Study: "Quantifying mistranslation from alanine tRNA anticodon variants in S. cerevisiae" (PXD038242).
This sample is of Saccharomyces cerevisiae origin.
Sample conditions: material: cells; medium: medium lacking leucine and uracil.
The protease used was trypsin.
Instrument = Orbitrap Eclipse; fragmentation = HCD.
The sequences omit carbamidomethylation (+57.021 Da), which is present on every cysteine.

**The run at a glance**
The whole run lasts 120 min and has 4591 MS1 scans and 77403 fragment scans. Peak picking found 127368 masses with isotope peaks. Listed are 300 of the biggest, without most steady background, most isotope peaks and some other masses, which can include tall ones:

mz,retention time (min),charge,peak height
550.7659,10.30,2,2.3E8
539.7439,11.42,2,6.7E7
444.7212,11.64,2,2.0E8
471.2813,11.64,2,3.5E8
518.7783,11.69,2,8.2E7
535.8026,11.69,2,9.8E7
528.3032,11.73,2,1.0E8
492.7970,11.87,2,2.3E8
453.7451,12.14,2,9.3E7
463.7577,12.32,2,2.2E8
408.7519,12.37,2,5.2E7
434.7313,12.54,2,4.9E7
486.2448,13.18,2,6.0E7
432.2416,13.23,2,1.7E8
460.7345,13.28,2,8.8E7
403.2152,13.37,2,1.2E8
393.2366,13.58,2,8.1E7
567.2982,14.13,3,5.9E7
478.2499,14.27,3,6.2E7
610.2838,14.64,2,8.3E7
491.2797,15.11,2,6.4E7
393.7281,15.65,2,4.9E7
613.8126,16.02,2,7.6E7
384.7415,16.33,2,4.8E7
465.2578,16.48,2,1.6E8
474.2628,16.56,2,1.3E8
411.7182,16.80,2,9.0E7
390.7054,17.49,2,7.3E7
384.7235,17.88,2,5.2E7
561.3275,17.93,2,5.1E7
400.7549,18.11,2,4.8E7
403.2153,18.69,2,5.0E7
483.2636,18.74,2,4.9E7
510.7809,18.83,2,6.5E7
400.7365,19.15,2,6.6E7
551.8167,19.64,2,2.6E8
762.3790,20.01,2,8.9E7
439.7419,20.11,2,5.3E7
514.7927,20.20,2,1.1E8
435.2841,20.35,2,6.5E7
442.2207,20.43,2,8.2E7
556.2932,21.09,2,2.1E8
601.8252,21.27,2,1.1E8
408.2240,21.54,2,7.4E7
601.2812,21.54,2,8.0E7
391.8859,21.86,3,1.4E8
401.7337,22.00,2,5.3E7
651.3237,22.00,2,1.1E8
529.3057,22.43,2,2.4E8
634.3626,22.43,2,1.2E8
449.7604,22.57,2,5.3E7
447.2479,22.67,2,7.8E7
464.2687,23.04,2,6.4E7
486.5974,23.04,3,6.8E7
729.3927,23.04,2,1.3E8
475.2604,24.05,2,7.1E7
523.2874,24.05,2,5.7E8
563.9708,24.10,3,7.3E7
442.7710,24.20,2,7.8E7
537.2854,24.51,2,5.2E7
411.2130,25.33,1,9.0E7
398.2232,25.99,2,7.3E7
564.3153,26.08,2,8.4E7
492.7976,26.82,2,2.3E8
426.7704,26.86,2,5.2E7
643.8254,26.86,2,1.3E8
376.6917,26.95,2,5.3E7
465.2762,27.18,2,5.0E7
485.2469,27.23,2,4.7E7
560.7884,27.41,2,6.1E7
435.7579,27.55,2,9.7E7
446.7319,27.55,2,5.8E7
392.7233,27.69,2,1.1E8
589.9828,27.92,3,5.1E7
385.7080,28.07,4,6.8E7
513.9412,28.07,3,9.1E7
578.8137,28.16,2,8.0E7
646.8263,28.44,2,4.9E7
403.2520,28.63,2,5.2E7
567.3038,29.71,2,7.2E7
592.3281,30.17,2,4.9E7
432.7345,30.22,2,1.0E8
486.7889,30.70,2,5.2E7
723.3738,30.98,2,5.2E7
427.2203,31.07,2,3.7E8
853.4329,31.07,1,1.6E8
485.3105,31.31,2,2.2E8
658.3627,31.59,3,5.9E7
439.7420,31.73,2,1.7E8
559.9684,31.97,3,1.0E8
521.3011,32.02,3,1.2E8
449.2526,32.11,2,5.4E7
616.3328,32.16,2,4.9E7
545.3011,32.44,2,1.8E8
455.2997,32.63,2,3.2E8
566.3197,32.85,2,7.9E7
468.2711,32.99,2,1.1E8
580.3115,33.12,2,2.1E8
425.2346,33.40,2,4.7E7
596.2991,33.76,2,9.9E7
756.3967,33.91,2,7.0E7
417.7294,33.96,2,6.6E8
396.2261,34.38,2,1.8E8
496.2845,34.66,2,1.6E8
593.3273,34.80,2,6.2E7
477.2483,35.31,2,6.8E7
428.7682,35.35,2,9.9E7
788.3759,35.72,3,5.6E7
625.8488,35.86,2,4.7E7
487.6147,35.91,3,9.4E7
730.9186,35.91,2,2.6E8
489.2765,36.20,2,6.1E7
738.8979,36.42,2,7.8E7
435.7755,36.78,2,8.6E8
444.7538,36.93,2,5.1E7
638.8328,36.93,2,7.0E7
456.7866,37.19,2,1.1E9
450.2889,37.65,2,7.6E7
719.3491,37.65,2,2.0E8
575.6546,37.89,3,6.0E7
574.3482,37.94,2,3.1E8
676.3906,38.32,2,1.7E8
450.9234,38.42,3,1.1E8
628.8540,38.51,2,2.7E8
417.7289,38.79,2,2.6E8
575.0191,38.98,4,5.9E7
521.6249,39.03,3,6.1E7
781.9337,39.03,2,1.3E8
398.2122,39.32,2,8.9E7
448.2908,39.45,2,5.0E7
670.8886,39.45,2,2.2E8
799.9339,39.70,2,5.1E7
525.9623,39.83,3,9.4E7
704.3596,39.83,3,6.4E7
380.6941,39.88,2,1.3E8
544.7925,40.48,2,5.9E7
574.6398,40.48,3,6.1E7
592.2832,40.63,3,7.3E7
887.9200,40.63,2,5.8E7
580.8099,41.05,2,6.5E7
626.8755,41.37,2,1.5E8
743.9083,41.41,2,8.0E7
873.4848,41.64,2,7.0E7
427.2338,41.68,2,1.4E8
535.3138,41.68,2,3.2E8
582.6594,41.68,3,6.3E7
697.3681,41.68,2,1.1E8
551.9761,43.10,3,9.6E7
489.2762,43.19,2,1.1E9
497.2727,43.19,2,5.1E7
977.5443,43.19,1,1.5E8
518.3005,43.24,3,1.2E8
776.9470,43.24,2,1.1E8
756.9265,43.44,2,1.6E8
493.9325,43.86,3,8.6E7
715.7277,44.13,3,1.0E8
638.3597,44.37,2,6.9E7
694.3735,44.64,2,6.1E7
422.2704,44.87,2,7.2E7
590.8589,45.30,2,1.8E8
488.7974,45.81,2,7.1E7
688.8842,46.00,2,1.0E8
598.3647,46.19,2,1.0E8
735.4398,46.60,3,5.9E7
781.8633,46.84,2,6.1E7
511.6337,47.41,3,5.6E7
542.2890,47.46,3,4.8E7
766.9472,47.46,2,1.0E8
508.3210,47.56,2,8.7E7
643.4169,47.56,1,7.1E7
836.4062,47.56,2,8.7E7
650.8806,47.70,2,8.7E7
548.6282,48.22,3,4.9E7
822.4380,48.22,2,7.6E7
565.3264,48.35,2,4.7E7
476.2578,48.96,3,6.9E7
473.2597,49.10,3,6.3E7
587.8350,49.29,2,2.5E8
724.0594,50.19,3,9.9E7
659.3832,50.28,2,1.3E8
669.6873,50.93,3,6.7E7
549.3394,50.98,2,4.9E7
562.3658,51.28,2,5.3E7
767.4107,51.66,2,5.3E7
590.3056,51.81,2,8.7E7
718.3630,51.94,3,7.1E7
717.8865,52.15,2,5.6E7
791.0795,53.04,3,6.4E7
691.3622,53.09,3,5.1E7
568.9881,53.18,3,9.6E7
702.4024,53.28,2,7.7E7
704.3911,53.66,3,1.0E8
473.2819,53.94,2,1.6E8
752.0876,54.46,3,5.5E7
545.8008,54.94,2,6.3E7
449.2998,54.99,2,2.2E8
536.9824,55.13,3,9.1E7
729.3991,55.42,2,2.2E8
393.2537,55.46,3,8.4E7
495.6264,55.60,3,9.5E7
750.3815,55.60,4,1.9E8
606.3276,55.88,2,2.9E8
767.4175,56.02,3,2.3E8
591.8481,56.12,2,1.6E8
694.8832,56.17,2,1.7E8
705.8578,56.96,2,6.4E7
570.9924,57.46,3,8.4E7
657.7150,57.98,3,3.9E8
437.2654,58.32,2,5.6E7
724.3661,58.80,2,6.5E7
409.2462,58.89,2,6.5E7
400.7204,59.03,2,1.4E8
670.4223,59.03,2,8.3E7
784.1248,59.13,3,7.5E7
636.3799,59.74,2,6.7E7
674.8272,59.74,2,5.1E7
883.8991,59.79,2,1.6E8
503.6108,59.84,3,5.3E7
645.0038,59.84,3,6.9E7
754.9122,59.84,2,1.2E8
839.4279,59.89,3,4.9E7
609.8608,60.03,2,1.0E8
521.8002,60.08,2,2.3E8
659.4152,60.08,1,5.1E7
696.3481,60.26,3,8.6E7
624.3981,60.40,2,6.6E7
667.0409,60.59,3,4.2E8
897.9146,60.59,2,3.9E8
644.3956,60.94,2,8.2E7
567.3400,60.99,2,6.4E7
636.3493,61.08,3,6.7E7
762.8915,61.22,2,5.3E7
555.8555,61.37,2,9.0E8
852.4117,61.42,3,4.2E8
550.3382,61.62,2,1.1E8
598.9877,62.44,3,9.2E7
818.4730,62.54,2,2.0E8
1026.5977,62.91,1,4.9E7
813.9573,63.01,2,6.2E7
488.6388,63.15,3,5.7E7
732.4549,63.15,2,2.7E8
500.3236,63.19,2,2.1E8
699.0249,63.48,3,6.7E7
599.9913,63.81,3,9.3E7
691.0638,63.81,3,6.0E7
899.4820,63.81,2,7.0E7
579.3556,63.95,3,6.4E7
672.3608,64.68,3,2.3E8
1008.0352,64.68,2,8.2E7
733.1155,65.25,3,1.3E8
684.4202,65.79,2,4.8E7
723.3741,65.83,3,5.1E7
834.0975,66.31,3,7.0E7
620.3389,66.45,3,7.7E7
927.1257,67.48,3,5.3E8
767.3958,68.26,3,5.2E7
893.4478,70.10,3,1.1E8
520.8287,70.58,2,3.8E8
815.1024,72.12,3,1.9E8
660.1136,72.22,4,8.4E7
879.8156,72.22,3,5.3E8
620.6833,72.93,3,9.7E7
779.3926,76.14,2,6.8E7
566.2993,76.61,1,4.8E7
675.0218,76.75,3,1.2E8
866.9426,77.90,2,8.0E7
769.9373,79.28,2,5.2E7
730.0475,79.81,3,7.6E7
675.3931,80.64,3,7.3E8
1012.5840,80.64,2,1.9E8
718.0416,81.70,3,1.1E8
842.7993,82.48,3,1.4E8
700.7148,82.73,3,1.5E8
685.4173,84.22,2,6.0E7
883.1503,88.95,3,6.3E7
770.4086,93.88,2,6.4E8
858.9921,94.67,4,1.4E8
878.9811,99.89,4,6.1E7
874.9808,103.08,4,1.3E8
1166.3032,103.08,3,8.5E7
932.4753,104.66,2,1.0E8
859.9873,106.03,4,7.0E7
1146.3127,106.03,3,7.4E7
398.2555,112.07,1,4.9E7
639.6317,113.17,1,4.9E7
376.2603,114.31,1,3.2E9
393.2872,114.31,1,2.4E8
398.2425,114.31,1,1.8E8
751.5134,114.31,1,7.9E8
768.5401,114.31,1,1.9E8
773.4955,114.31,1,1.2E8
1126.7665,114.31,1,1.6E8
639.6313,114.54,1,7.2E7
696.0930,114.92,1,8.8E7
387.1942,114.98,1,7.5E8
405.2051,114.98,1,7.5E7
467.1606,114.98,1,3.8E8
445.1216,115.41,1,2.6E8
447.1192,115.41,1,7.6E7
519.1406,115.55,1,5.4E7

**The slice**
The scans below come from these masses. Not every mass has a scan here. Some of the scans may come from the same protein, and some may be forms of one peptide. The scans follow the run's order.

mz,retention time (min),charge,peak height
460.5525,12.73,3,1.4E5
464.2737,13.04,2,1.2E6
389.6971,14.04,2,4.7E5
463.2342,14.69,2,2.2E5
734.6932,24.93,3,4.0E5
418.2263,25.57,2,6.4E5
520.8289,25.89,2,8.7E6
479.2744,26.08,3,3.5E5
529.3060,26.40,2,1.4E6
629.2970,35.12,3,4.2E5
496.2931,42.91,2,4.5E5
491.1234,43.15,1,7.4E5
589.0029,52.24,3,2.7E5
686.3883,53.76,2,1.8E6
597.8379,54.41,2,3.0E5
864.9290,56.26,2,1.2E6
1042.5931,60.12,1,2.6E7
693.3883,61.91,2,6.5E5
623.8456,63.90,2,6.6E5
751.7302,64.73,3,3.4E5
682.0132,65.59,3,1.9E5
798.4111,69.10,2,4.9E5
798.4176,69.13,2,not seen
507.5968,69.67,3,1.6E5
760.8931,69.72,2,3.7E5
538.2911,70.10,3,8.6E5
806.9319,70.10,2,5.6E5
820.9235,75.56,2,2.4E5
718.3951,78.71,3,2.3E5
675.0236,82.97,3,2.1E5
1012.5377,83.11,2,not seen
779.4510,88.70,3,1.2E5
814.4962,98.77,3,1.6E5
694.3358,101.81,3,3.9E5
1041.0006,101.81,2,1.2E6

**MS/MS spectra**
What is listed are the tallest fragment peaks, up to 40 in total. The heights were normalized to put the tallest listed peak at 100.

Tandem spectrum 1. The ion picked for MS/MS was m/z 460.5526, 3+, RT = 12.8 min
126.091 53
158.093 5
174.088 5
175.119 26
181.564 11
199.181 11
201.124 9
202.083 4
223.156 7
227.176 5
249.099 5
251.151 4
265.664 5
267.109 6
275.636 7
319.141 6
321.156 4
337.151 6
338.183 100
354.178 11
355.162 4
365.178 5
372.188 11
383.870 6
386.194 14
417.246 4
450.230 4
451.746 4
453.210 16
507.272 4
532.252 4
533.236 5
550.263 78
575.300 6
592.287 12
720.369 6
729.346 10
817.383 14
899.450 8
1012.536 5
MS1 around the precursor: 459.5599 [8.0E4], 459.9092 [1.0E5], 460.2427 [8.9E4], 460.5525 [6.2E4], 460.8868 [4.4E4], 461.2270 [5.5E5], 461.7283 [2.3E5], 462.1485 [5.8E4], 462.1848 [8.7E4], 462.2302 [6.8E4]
Likeliest peptide: unknown

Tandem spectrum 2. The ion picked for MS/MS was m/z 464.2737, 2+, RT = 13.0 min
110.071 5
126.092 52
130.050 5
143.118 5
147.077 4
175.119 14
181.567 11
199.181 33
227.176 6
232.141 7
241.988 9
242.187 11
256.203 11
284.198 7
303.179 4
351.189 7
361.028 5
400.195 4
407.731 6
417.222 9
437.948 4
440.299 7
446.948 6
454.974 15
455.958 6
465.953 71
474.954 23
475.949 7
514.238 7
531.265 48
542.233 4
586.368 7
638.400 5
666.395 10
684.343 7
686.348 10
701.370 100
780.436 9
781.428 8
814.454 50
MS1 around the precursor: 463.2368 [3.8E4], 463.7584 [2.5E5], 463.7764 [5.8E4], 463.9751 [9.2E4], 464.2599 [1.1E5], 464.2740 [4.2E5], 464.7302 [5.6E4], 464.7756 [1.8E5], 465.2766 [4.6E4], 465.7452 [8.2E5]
Likeliest peptide: ILK(ac)NNQR (very high, 99%)
Peak identities:
126.092 imm. K(ac)-17
143.118 imm. K(ac)
175.119 y1
199.181 a2
227.176 b2
256.203 int. LK(ac)-28
284.198 int. LK(ac)
303.179 y2
351.189 y5^2
400.195 y3-17
407.731 y6^2
417.222 y3
514.238 y4-17
531.265 y4
684.343 y5-17
701.370 y5
814.454 y6

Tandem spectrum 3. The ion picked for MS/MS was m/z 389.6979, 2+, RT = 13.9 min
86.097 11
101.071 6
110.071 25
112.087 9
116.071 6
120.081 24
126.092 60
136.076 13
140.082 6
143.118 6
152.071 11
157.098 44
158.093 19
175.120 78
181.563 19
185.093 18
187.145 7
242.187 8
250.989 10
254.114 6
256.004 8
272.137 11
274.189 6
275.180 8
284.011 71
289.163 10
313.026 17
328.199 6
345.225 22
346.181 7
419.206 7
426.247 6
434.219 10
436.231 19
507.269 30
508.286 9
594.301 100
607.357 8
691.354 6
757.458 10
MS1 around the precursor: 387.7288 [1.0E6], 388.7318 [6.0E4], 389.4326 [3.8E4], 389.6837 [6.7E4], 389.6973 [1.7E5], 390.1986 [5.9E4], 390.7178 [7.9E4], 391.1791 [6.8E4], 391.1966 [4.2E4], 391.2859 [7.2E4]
Likeliest peptide: SPSAFNR (very high, 99%)
Peak identities:
112.087 imm. R-17
120.081 imm. F
157.098 a2
158.093 y1-17
175.120 y1
185.093 b2
254.114 b3-18
272.137 y2-17
289.163 y2
346.181 y6^2
419.206 y3-17
436.231 y3
507.269 y4
594.301 y5
691.354 y6

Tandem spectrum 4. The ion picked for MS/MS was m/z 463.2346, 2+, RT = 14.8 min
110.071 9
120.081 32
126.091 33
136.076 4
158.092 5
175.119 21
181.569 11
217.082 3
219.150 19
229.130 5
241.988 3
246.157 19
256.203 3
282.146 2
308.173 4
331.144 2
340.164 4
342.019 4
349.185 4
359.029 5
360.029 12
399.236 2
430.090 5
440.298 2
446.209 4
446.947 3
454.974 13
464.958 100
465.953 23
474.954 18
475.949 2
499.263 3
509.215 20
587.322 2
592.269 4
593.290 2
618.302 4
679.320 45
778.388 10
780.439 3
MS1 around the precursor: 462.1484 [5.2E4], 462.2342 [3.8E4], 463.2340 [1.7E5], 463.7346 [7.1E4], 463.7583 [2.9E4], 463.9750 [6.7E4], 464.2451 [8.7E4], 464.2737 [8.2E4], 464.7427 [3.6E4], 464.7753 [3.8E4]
Likeliest peptide: FVK(ac)CSSR (very high, 99%)
Peak identities:
120.081 imm. F
126.091 imm. K(ac)-17
158.092 y1-17
175.119 y1
219.150 a2
340.164 y5^2
349.185 y3
399.236 b3-18
509.215 y4
679.320 y5
778.388 y6

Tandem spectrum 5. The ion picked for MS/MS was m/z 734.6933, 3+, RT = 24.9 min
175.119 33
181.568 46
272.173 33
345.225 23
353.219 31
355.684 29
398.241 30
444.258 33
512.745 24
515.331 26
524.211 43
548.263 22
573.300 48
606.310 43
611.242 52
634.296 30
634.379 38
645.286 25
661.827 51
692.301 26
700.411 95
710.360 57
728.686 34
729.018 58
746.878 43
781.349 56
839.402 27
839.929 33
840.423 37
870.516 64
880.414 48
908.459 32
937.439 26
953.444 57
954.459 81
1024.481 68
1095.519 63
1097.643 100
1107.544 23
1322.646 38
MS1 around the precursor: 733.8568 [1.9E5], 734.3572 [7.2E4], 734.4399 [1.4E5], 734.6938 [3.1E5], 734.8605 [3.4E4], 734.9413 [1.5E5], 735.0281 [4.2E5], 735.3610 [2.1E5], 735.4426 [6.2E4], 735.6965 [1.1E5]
Likeliest peptide: (ac)-SEQHSVAVGK(ac)AANEHETAPR (very high, 99%)
Peak identities:
175.119 y1
272.173 y2
355.684 y6^2
398.241 int. AVGK(ac)
444.258 y4
512.745 y9^2
524.211 b4
548.263 y10^2
573.300 y5
611.242 b5
661.827 y12^2
692.301 b6-18
710.360 y6
728.686 prec-18^3
729.018 prec-17^3
746.878 y14^2
781.349 b7
839.402 y7
839.929 y16^2
840.423 y16^2 iso1
880.414 b8
908.459 y17^2
937.439 b9
953.444 y8
1024.481 y9
1095.519 y10
1107.544 b10
1322.646 y12

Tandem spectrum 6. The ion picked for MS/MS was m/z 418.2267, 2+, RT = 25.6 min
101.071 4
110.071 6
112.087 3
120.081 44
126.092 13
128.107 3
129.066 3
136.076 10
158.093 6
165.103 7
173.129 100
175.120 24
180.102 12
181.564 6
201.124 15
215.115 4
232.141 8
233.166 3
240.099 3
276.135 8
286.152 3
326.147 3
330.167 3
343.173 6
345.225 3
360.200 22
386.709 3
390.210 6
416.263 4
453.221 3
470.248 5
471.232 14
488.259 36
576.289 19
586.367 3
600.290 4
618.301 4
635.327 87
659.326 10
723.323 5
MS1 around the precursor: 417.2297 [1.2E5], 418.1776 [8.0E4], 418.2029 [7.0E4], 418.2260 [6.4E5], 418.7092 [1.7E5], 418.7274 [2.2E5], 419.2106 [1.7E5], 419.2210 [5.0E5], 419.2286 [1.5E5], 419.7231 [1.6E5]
Likeliest peptide: SLFQQGR (very high, 99%)
Peak identities:
101.071 imm. Q
112.087 imm. R-17
120.081 imm. F
158.093 y1-17
173.129 a2
175.120 y1
201.124 b2
215.115 y2-17
232.141 y2
276.135 int. FQ
343.173 y3-17
360.200 y3
470.248 y4-18
471.232 y4-17
488.259 y4
618.301 y5-17
635.327 y5

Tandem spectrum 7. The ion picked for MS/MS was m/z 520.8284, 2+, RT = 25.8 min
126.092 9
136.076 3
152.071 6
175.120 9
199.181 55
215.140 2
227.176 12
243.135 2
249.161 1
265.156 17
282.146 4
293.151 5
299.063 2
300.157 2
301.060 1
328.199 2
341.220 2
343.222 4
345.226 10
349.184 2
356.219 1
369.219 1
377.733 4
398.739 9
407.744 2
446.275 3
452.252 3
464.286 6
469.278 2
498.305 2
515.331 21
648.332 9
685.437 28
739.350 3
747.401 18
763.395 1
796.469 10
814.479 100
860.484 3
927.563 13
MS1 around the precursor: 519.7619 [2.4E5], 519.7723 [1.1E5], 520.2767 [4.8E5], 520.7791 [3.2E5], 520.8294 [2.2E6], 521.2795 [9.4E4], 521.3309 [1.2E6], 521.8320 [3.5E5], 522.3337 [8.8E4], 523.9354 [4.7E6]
Likeliest peptide: ELLK(ac)LGK(ac)R (high, 85%) / another sequence or form (very low, 15%)
Peak identities:
126.092 imm. K(ac)-17
175.120 y1
215.140 a2
243.135 b2
328.199 y2-17
341.220 int. K(ac)LG
343.222 y5^2
345.226 y2
356.219 b3
498.305 y4-17
515.331 y4
685.437 y5

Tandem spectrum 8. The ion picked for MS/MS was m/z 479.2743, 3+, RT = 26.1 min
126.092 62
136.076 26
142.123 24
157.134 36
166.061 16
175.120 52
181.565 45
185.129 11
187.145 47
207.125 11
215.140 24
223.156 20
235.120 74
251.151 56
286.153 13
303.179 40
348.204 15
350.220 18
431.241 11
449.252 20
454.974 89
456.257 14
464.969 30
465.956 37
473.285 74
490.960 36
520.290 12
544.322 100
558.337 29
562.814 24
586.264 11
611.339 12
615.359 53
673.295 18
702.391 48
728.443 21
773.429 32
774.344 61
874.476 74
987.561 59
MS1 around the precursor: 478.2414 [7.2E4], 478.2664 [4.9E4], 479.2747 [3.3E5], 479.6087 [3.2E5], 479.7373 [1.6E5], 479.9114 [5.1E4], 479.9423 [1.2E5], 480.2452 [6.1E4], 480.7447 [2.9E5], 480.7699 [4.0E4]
Likeliest peptide: ITPHLTASAAK(ac)QR (very high, 99%)
Peak identities:
126.092 imm. K(ac)-17
175.120 y1
187.145 a2
207.125 int. PH-28
215.140 b2
223.156 int. HL-28
235.120 int. PH
251.151 int. HL
286.153 y2-17
303.179 y2
348.204 int. PHL
431.241 b4-18
449.252 b4
456.257 y3-17
473.285 y3
520.290 int. PHLTA
544.322 y4
562.814 y10^2
611.339 y11^2
615.359 y5
702.391 y6
773.429 y7
874.476 y8
987.561 y9

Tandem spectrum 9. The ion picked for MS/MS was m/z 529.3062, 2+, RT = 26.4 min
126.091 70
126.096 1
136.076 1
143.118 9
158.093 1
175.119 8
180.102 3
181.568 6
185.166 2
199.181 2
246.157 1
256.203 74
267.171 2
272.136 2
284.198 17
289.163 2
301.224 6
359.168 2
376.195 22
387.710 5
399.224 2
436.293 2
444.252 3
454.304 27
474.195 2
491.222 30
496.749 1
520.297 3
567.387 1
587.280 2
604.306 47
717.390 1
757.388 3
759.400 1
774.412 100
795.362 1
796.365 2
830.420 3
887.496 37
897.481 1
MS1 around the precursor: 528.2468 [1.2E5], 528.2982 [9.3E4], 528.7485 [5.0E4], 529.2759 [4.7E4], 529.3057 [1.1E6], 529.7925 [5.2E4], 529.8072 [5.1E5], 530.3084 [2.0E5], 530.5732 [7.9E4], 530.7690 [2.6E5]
Likeliest peptide: unassigned

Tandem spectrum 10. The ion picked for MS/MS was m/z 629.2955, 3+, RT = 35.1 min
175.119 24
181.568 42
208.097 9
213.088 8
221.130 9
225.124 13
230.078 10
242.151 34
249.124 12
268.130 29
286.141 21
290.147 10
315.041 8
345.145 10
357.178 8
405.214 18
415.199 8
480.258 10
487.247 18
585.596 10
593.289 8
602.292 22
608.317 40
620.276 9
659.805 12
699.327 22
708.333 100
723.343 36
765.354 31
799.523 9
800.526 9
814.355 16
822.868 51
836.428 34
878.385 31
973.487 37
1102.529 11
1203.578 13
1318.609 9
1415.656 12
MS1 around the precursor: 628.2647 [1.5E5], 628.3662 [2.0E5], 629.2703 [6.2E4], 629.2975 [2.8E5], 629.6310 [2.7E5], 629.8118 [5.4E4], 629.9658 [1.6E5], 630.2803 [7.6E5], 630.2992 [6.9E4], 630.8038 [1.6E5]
Likeliest peptide: LQDNPDTEHLDQGFTR (very high, 99%)
Peak identities:
175.119 y1
213.088 int. PD
221.130 int. FT-28
225.124 b2-17
230.078 int. DN
242.151 b2
249.124 int. FT
357.178 b3
480.258 y4
487.247 y8^2
593.289 y10-18^2
602.292 y10^2
608.317 y5
659.805 y11^2
699.327 y12-18^2
708.333 y12^2
723.343 y6
765.354 y13^2
814.355 y14-17^2
822.868 y14^2
836.428 y7
878.385 y15-17^2
973.487 y8
1102.529 y9
1203.578 y10
1318.609 y11
1415.656 y12

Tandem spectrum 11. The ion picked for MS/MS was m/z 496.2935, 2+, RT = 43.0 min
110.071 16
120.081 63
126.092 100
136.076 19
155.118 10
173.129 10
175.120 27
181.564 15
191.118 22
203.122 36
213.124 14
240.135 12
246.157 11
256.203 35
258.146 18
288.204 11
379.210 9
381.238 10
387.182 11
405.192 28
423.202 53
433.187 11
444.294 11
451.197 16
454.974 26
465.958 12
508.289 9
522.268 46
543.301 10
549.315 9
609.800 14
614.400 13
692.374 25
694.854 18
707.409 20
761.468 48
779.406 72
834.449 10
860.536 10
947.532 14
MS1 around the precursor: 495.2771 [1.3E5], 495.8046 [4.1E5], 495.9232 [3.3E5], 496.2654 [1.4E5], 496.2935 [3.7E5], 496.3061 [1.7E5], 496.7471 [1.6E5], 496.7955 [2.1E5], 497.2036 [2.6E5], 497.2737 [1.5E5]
Likeliest peptide: MVFK(ac)K(ac)VR (high, 90%)
Peak identities:
120.081 imm. F
126.092 imm. K(ac)-17
175.120 y1
203.122 a2
381.238 y5^2
444.294 y3
614.400 y4
761.468 y5
860.536 y6

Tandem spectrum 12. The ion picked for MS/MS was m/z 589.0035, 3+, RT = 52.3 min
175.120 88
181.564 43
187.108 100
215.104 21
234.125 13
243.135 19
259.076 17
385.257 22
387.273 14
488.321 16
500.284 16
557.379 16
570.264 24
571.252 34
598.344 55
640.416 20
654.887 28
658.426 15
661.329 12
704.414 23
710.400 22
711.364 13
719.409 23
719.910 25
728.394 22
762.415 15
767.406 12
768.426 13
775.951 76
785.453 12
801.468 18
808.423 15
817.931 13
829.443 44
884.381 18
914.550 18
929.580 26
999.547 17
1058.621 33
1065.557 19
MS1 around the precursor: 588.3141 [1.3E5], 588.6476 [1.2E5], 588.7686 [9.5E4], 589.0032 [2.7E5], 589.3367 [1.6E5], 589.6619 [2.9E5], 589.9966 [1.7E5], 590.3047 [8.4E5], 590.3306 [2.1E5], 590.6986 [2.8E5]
Likeliest peptide: DVIEIHETK(ac)K(ac)TIVR (high, 85%) / another sequence or form (very low, 15%)
Peak identities:
175.120 y1
187.108 a2
215.104 b2
243.135 int. IE
387.273 y3
488.321 y4
598.344 y9^2
640.416 y5-18
654.887 y10^2
658.426 y5
710.400 y11-18^2
719.409 y11^2
719.910 y11^2 iso1
775.951 y12^2
929.580 y7
1058.621 y8

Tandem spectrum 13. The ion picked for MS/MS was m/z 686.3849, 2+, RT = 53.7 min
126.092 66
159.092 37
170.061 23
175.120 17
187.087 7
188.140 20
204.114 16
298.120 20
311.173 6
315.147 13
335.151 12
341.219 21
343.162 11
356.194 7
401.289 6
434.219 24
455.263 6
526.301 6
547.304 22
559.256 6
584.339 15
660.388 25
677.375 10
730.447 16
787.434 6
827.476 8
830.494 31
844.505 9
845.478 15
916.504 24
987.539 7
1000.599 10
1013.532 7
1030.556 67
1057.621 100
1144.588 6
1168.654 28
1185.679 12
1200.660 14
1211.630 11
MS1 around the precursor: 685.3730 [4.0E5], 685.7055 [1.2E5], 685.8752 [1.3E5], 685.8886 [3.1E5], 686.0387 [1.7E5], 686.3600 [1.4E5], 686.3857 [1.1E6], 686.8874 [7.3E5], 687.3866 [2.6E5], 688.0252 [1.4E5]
Likeliest peptide: WQGK(ac)K(ac)LIVCR (high, 90%)
Peak identities:
126.092 imm. K(ac)-17
159.092 imm. W
175.120 y1
298.120 b2-17
315.147 b2
335.151 y2
341.219 int. K(ac)K(ac)
356.194 int. QGK(ac)
434.219 y3
526.301 int. QGK(ac)K(ac)
547.304 y4
660.388 y5
677.375 prec-18^2
830.494 y6
1000.599 y7
1057.621 y8
1168.654 y9-17
1185.679 y9

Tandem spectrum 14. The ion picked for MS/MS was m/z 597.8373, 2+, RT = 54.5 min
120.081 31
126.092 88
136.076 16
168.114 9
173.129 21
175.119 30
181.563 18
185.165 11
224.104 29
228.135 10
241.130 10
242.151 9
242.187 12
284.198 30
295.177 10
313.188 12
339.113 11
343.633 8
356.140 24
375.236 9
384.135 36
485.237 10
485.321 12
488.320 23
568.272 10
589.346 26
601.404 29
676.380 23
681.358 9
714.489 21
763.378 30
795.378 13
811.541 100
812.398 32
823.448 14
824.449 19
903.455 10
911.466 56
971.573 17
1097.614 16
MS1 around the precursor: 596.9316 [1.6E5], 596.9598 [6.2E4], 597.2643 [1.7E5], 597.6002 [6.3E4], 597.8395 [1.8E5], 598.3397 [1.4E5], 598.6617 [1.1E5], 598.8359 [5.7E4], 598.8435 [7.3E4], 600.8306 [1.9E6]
Likeliest peptide: LK(ac)VMLYTER (moderate, 80%) / another sequence or form (very low, 20%)
Peak identities:
126.092 imm. K(ac)-17
136.076 imm. Y
175.119 y1
284.198 b2
568.272 y4
681.358 y5
795.378 y6-17
812.398 y6
911.466 y7

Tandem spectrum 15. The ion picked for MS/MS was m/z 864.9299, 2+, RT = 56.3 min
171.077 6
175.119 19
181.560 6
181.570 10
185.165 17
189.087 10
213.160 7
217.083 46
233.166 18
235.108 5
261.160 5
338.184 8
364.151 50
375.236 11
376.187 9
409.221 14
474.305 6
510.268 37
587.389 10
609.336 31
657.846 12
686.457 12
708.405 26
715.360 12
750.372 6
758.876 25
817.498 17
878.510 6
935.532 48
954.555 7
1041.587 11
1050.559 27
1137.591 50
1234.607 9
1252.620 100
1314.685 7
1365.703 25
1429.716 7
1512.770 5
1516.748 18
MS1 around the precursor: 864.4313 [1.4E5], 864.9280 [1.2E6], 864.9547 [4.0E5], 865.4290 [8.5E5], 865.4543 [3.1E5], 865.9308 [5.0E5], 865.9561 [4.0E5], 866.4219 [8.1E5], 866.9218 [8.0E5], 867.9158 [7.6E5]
Likeliest peptide: TDFIDSDGK(ac)VVTAYR (very high, 99%)
Peak identities:
175.119 y1
189.087 a2
217.083 b2
233.166 int. FI-28
235.108 int. AY
261.160 int. FI
338.184 y2
364.151 b3
376.187 int. DFI
409.221 y3
510.268 y4
609.336 y5
708.405 y6
878.510 y7
935.532 y8
1050.559 y9
1137.591 y10
1234.607 y11-18
1252.620 y11
1365.703 y12
1512.770 y13

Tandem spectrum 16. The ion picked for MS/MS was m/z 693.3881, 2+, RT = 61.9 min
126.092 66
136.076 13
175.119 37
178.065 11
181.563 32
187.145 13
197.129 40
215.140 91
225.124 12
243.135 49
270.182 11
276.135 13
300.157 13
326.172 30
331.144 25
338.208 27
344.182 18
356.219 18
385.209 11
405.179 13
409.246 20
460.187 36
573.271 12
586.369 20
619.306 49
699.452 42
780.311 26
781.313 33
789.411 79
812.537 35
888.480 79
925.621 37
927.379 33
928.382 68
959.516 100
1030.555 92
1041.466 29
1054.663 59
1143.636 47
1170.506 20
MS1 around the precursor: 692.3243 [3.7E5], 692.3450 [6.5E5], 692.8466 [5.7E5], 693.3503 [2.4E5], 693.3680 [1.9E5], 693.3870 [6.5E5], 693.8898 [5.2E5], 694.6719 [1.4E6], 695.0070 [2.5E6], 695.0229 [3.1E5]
Likeliest peptide: EILAAVK(ac)SEVER (very high, 99%)
Peak identities:
126.092 imm. K(ac)-17
175.119 y1
215.140 a2
225.124 b2-18
243.135 b2
270.182 int. VK(ac)
338.208 b3-18
356.219 b3
409.246 b4-18
619.306 y5
789.411 y6
888.480 y7
959.516 y8
1030.555 y9
1143.636 y10

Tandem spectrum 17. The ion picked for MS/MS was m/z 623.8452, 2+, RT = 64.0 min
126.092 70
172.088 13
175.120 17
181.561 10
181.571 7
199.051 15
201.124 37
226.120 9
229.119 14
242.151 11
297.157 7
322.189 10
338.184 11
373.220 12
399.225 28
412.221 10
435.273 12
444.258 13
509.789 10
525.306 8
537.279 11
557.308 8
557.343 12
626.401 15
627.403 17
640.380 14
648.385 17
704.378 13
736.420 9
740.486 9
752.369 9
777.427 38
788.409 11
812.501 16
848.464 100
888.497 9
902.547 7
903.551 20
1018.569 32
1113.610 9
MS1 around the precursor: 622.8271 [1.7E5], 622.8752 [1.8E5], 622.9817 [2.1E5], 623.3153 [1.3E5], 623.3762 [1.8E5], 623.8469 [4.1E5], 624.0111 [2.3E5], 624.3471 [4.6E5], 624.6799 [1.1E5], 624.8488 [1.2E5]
Likeliest peptide: DLK(ac)AENVLFR (very high, 99%)
Peak identities:
126.092 imm. K(ac)-17
175.120 y1
201.124 a2
229.119 b2
242.151 int. K(ac)A
322.189 y2
399.225 b3
435.273 y3
509.789 y8^2
648.385 y5
777.427 y6
848.464 y7
1018.569 y8

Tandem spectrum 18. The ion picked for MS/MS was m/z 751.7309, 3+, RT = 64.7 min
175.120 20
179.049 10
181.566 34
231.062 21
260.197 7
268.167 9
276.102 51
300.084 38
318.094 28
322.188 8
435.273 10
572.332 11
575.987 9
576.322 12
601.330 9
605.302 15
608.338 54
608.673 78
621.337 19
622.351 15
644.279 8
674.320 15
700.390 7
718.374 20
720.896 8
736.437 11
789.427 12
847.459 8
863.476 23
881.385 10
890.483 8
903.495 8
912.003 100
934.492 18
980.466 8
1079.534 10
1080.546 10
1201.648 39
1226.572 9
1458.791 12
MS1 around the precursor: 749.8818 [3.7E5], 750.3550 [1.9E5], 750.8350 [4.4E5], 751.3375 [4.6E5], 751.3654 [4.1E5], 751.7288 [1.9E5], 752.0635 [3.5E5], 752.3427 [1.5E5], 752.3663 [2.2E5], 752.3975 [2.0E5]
Likeliest peptide: DDSLPPK(ac)SK(ac)PK(ac)SFQHIFR (high, 90%)
Peak identities:
175.120 y1
231.062 b2
268.167 int. PK(ac)
300.084 b3-18
318.094 b3
322.188 y2
435.273 y3
572.332 y4
601.330 y9^2
700.390 y5
720.896 y11-18^2
847.459 y6
863.476 y13^2
903.495 y14-17^2
912.003 y14^2
934.492 y7
1201.648 y9
1458.791 y11

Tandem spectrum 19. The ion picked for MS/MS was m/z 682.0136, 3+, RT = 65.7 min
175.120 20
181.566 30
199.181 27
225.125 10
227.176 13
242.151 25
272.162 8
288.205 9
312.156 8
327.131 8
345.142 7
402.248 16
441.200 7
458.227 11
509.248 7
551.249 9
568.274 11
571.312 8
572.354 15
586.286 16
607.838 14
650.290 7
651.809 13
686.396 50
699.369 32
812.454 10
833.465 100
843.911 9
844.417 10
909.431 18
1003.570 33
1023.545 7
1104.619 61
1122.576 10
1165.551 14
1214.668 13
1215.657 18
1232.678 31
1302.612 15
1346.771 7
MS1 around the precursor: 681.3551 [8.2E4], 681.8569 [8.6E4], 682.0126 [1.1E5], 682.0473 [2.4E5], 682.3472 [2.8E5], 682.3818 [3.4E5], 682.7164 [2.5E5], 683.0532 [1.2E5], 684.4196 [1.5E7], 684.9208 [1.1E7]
Likeliest peptide: LLMADVVHDEELK(ac)YNGR (high, 90%)
Peak identities:
175.120 y1
199.181 a2
227.176 b2
509.248 y4
651.809 y10^2
843.911 y14^2
844.417 y14^2 iso1
909.431 y15^2
1165.551 y9
1302.612 y10

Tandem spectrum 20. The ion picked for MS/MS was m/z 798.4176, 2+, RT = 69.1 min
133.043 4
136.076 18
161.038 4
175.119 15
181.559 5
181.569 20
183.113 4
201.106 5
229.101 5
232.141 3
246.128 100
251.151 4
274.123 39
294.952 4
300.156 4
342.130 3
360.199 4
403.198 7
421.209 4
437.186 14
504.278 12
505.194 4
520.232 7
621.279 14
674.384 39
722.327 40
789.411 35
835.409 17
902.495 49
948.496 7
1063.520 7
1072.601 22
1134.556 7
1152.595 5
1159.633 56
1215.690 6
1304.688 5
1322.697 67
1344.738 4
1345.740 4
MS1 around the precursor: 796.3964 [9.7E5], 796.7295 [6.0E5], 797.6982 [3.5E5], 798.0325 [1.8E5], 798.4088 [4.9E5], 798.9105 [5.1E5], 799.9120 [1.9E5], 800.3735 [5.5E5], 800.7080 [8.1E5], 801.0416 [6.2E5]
Likeliest peptide: CIYSK(ac)LDGLSLER (high, 90%)
Peak identities:
133.043 a1
136.076 imm. Y
175.119 y1
246.128 a2
274.123 b2
403.198 int. YSK(ac)-18
421.209 int. YSK(ac)
437.186 b3
504.278 y4
674.384 y6
789.411 y7
902.495 y8
1072.601 y9
1159.633 y10
1304.688 y11-18
1322.697 y11

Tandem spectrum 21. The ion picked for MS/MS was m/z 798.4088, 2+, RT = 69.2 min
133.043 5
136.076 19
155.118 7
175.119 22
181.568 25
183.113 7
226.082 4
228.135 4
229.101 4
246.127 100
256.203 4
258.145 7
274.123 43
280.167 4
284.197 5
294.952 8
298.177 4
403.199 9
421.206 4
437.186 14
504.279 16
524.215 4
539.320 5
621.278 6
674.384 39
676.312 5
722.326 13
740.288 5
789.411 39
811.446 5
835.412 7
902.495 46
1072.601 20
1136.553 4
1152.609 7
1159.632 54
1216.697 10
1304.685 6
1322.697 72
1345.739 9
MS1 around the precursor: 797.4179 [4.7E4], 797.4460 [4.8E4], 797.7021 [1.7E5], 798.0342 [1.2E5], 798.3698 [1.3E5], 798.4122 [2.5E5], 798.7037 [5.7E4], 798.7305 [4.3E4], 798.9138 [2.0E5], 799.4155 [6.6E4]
Same precursor as scan 20 and at about the same time. Recurring here: scan 20's y1, y4, y6, y7, y8, y9, y10 and y11.
Likeliest peptide: CIYSK(ac)LDGLSLER (very high, 99%)
Peak identities:
133.043 a1
136.076 imm. Y
175.119 y1
246.127 a2
256.203 int. K(ac)L-28
258.145 int. SK(ac)
274.123 b2
284.197 int. K(ac)L
403.199 int. YSK(ac)-18
421.206 int. YSK(ac)
437.186 b3
504.279 y4
524.215 b4
674.384 y6
676.312 b5-18
789.411 y7
902.495 y8
1072.601 y9
1159.632 y10
1304.685 y11-18
1322.697 y11

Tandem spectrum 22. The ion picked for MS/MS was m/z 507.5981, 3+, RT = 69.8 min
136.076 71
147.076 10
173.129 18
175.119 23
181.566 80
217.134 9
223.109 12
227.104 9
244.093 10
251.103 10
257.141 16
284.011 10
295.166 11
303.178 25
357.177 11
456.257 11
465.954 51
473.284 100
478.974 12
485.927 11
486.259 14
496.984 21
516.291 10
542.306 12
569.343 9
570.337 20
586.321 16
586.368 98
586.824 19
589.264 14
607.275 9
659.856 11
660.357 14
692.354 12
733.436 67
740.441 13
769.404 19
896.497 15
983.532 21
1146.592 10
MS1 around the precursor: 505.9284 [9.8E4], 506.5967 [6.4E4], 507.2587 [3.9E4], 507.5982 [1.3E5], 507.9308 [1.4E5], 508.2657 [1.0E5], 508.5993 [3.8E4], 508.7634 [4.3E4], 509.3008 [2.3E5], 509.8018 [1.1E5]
Likeliest peptide: SSSIYSYFLK(ac)QR (very high, 99%)
Peak identities:
136.076 imm. Y
147.076 a2
175.119 y1
223.109 int. YS-28
244.093 b3-18
251.103 int. YS
303.178 y2
357.177 b4-18
456.257 y3-17
473.284 y3
569.343 y4-17
586.368 y4
607.275 b6-18
733.436 y5
896.497 y6
983.532 y7
1146.592 y8

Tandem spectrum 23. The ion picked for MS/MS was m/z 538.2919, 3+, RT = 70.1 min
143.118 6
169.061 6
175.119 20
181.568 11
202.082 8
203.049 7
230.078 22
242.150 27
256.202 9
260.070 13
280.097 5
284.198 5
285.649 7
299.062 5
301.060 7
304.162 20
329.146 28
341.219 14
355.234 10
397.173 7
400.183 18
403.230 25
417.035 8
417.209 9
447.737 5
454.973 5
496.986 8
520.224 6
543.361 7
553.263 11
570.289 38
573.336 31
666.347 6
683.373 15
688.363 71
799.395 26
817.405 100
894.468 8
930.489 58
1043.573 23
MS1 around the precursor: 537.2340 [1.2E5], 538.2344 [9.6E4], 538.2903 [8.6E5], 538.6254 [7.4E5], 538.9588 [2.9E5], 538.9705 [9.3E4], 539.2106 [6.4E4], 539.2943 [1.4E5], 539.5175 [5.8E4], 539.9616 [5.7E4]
Likeliest peptide: NDVAK(ac)ILEDK(ac)VER (high, 90%)
Peak identities:
143.118 imm. K(ac)
175.119 y1
202.082 a2
230.078 b2
242.150 int. AK(ac)
256.202 int. K(ac)I-28
284.198 int. K(ac)I
285.649 b5^2
304.162 y2
329.146 b3
341.219 int. VAK(ac)
355.234 int. AK(ac)I
400.183 b4
403.230 y3
553.263 b5-17
570.289 b5
573.336 y4
666.347 b6-17
683.373 b6
688.363 y5
799.395 y6-18
817.405 y6
930.489 y7
1043.573 y8

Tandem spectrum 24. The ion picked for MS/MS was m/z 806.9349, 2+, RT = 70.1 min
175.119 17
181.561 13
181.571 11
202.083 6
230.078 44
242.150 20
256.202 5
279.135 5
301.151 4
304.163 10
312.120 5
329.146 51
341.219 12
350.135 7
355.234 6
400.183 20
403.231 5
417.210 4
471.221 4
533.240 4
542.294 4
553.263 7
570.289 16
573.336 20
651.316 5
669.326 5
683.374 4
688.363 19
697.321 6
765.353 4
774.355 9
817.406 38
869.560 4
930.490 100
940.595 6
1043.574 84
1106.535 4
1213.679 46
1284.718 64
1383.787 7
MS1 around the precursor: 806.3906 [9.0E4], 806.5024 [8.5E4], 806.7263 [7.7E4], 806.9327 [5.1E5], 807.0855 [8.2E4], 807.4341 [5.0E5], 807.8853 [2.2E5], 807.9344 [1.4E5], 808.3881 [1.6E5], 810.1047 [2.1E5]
Same neutral mass as scan 23, in a different charge state and at about the same time. Recurring here: that scan's y1, y2, y3, y4, y5, y6, y7 and y8.
Likeliest peptide: NDVAK(ac)ILEDK(ac)VER (high, 90%)
Peak identities:
175.119 y1
202.083 a2
230.078 b2
242.150 int. AK(ac)
301.151 a3
304.163 y2
312.120 b3-17
329.146 b3
341.219 int. VAK(ac)
355.234 int. AK(ac)I
400.183 b4
403.231 y3
542.294 a5
553.263 b5-17
570.289 b5
573.336 y4
683.374 b6
688.363 y5
817.406 y6
930.490 y7
1043.574 y8
1213.679 y9
1284.718 y10
1383.787 y11

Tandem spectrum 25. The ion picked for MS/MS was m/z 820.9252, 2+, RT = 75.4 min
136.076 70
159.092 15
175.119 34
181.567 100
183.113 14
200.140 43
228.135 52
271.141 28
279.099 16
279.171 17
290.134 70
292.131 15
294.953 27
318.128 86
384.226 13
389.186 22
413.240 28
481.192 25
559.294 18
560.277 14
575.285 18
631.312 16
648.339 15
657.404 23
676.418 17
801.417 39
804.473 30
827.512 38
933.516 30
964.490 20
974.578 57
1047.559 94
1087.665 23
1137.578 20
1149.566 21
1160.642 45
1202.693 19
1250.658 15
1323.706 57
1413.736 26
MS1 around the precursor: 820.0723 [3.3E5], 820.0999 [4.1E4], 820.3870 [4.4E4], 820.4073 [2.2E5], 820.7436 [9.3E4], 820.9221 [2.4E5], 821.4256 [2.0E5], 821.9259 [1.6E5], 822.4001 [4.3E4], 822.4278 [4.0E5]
Likeliest peptide: MWYINEQAK(ac)LFR (high, 90%)
Peak identities:
136.076 imm. Y
159.092 imm. W
175.119 y1
200.140 int. IN-28
228.135 int. IN
290.134 a2
318.128 b2
481.192 b3
676.418 y5
804.473 y6
933.516 y7
1047.559 y8
1160.642 y9
1323.706 y10

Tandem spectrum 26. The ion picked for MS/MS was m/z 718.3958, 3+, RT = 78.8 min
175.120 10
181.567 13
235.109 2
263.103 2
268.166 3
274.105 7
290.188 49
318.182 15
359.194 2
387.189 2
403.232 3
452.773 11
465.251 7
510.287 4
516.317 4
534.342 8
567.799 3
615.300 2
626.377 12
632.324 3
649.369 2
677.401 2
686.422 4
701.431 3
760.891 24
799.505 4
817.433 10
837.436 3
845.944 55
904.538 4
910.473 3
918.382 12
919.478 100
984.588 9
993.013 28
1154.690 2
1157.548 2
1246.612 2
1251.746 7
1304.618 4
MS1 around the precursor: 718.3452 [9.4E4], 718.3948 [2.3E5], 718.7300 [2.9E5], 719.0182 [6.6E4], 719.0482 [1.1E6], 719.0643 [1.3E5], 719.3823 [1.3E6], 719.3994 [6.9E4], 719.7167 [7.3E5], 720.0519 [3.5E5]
Likeliest peptide: TGDIVEWTPK(ac)GQLK(ac)IIDR (high, 90%)
Peak identities:
175.120 y1
274.105 b3
359.194 a4
387.189 b4
403.232 y3
516.317 y4
615.300 b6
626.377 y10^2
686.422 y5
799.505 y6
984.588 y8
1154.690 y9
1251.746 y10

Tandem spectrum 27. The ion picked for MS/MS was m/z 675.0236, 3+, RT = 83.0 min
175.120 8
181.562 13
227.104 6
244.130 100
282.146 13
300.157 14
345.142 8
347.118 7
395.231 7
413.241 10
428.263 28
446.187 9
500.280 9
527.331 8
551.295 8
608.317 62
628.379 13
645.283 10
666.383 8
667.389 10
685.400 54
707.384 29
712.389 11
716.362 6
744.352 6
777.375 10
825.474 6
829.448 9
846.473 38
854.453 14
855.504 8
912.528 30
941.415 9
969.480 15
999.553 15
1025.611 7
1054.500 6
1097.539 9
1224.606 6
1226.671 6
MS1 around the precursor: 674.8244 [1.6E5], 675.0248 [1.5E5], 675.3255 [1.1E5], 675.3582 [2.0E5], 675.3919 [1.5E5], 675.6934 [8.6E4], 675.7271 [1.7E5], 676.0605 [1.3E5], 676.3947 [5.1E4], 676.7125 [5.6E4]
Likeliest peptide: EK(ac)ILEGLTGADFVGFQTR (high, 95%)
Peak identities:
175.120 y1
282.146 b2-18
300.157 b2
345.142 int. TGAD
395.231 b3-18
413.241 b3
551.295 y4
608.317 y5
707.384 y6
712.389 b6
825.474 b7
854.453 y7
969.480 y8
1097.539 y10

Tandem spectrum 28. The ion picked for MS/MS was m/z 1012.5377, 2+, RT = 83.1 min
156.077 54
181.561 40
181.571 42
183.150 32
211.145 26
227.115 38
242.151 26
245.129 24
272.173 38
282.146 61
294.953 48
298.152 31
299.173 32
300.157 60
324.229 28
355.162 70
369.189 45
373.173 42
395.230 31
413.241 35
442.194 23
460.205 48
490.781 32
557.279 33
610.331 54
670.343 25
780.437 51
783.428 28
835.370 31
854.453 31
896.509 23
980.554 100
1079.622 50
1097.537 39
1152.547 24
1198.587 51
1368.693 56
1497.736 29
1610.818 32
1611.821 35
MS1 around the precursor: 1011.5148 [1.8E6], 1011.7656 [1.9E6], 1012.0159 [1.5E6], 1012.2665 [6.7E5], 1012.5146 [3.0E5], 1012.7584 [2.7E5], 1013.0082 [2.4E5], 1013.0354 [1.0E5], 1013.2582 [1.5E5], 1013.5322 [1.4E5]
Likeliest peptide: EK(ac)ILEGLTGADFVGFQTR selected as M+1 (high, 85%) / another sequence or form (very low, 15%)
Peak identities:
282.146 b2-18
300.157 b2
395.230 b3-18
413.241 b3
854.453 y7
1097.537 y10
1198.587 y11
1368.693 y13
1497.736 y14
1610.818 y15
1611.821 y15 iso1

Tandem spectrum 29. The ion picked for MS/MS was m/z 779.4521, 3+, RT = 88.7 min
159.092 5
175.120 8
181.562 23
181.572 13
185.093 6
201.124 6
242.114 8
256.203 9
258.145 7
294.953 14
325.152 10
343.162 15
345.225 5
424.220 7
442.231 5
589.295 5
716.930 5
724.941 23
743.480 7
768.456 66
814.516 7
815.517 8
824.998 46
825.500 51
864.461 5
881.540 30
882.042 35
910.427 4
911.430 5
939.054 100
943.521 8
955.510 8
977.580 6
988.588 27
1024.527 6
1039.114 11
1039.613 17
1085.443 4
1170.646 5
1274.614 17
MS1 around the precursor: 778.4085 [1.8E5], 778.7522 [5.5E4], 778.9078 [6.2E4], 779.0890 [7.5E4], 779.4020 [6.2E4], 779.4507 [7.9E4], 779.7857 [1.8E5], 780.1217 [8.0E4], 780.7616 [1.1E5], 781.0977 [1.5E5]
Likeliest peptide: GTTTVDLISPAGIISNLGVVRPR (high, 90%)
Peak identities:
175.120 y1
185.093 int. SP
201.124 int. TV
242.114 b3-18
343.162 b4-18
442.231 b5-18
724.941 y14^2
768.456 y15^2
824.998 y16^2
825.500 y16^2 iso1
881.540 y17^2
882.042 y17^2 iso1
939.054 y18^2
988.588 y19^2
1039.114 y20^2
1039.613 y20^2 iso1

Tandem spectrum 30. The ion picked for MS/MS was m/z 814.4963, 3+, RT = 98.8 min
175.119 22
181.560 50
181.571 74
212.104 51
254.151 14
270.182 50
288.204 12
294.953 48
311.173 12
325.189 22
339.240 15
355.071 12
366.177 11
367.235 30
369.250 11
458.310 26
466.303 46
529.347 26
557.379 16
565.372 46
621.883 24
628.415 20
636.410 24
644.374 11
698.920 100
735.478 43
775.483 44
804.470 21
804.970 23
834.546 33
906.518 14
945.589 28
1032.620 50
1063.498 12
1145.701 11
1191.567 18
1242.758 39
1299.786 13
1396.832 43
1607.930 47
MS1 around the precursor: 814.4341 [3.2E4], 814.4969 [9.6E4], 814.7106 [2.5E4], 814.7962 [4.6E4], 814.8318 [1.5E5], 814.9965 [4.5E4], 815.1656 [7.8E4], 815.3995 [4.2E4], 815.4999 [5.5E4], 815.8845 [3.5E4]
Likeliest peptide: VK(ac)PVGIVVPNPGPLSK(ac)FAVK(ac)LR (high, 85%) / another sequence or form (very low, 15%)
Peak identities:
175.119 y1
212.104 int. PN
254.151 int. PVG
270.182 b2
288.204 y2
311.173 int. VPN
339.240 a3
366.177 int. PNPG
367.235 b3
369.250 int. VGIV
458.310 y3
466.303 b4
557.379 y4
565.372 int. PVGIVV
621.883 y10^2
628.415 y5
636.410 b6
698.920 y12^2
735.478 b7
775.483 y6
804.470 y14^2
804.970 y14^2 iso1
834.546 b8
945.589 y7
1032.620 y8
1145.701 y9
1242.758 y10
1299.786 y11
1396.832 y12
1607.930 y14

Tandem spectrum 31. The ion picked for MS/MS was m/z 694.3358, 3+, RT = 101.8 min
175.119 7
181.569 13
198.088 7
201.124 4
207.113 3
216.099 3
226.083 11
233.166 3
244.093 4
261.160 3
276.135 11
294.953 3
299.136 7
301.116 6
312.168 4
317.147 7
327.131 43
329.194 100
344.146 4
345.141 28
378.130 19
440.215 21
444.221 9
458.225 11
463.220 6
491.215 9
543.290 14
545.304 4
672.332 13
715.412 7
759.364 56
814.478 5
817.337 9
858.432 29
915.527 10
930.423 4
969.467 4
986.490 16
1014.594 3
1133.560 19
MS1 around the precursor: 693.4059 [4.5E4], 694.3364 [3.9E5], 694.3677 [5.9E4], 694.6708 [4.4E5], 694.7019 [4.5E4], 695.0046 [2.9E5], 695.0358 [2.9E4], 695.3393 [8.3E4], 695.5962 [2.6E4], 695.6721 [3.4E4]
Likeliest peptide: (ac)-SNTLFDDIFQVSEVDPGR (very high, 99%)
Peak identities:
175.119 y1
216.099 a2
226.083 b2-18
233.166 int. LF-28
244.093 b2
261.160 int. LF
276.135 int. FQ
312.168 y3-17
317.147 a3
327.131 b3-18
329.194 y3
344.146 int. DDI
345.141 b3
378.130 int. FDD
440.215 b4-18
444.221 y4
458.225 b4
491.215 int. LFDD
543.290 y5
672.332 y6
759.364 y7
817.337 b7-18
858.432 y8
930.423 b8-18
969.467 y9-17
986.490 y9
1133.560 y10

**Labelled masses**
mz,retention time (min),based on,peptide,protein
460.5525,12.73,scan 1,unknown,-
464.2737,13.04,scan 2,ILK(ac)NNQR,UTP25
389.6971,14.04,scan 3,SPSAFNR,TSL1
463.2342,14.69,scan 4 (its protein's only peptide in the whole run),FVK(ac)CSSR,MCT1 (rests on one peptide)
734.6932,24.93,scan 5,(ac)-SEQHSVAVGK(ac)AANEHETAPR,FAA3
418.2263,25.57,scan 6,SLFQQGR,UTP25
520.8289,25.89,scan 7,ELLK(ac)LGK(ac)R,KEX2
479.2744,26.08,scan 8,ITPHLTASAAK(ac)QR,TSL1
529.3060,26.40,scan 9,unknown,-
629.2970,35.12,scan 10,LQDNPDTEHLDQGFTR,UTP25
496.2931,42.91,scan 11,MVFK(ac)K(ac)VR,FAA3
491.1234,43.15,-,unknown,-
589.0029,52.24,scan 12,DVIEIHETK(ac)K(ac)TIVR,FAA3
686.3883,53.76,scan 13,WQGK(ac)K(ac)LIVCR,TSL1
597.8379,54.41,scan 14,LK(ac)VMLYTER (uncertain),"UTP25, if the peptide is right"
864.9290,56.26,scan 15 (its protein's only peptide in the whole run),TDFIDSDGK(ac)VVTAYR,MID2 (rests on one peptide)
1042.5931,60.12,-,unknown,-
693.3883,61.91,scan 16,EILAAVK(ac)SEVER,FAA3
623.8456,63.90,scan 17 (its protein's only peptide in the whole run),DLK(ac)AENVLFR,TDA1 (rests on one peptide)
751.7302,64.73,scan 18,DDSLPPK(ac)SK(ac)PK(ac)SFQHIFR,UTP25
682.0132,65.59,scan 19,LLMADVVHDEELK(ac)YNGR,TSL1
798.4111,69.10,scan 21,CIYSK(ac)LDGLSLER,UTP25
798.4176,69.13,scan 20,CIYSK(ac)LDGLSLER,UTP25
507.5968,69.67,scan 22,SSSIYSYFLK(ac)QR,UTP25
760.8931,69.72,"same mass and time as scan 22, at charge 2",SSSIYSYFLK(ac)QR,UTP25
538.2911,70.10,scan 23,NDVAK(ac)ILEDK(ac)VER,TSL1
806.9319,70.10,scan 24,NDVAK(ac)ILEDK(ac)VER,TSL1
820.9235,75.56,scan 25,MWYINEQAK(ac)LFR,UTP25
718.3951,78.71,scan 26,TGDIVEWTPK(ac)GQLK(ac)IIDR,FAA3
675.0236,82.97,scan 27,EK(ac)ILEGLTGADFVGFQTR,TSL1
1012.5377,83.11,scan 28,EK(ac)ILEGLTGADFVGFQTR selected as M+1,TSL1
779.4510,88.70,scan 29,GTTTVDLISPAGIISNLGVVRPR,KEX2
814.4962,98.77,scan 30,VK(ac)PVGIVVPNPGPLSK(ac)FAVK(ac)LR,FAA3
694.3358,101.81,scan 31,(ac)-SNTLFDDIFQVSEVDPGR,RPB8
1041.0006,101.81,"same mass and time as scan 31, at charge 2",(ac)-SNTLFDDIFQVSEVDPGR,RPB8

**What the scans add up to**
- Scans 2, 6, 10, 18, 20, 21, 22 and 25: 7 peptides of U3 small nucleolar RNA-associated protein 25 (UTP25, P40498). These scans cover residues 221-232, 297-319, 360-377, 477-488, 621-627 and 688-700 of its 721 residues. Scan 14 may belong here too.
- Scans 3, 8, 13, 19, 23, 24, 27 and 28: 6 peptides of Trehalose synthase complex regulatory subunit TSL1 (TSL1, P38427). These scans cover residues 77-83, 246-258, 519-536, 549-565, 601-610 and 904-916 of its 1098 residues.
- Scans 5, 11, 12, 16, 26 and 30: 6 peptides of Long-chain-fatty-acid--CoA ligase 3 (FAA3, P39002). These scans cover residues 2-21, 63-76, 410-416, 532-549, 589-610 and 677-688 of its 694 residues.
- Scans 7 and 29: 2 peptides of Kexin (KEX2, P13134). These scans cover residues 73-80 and 520-542 of its 814 residues.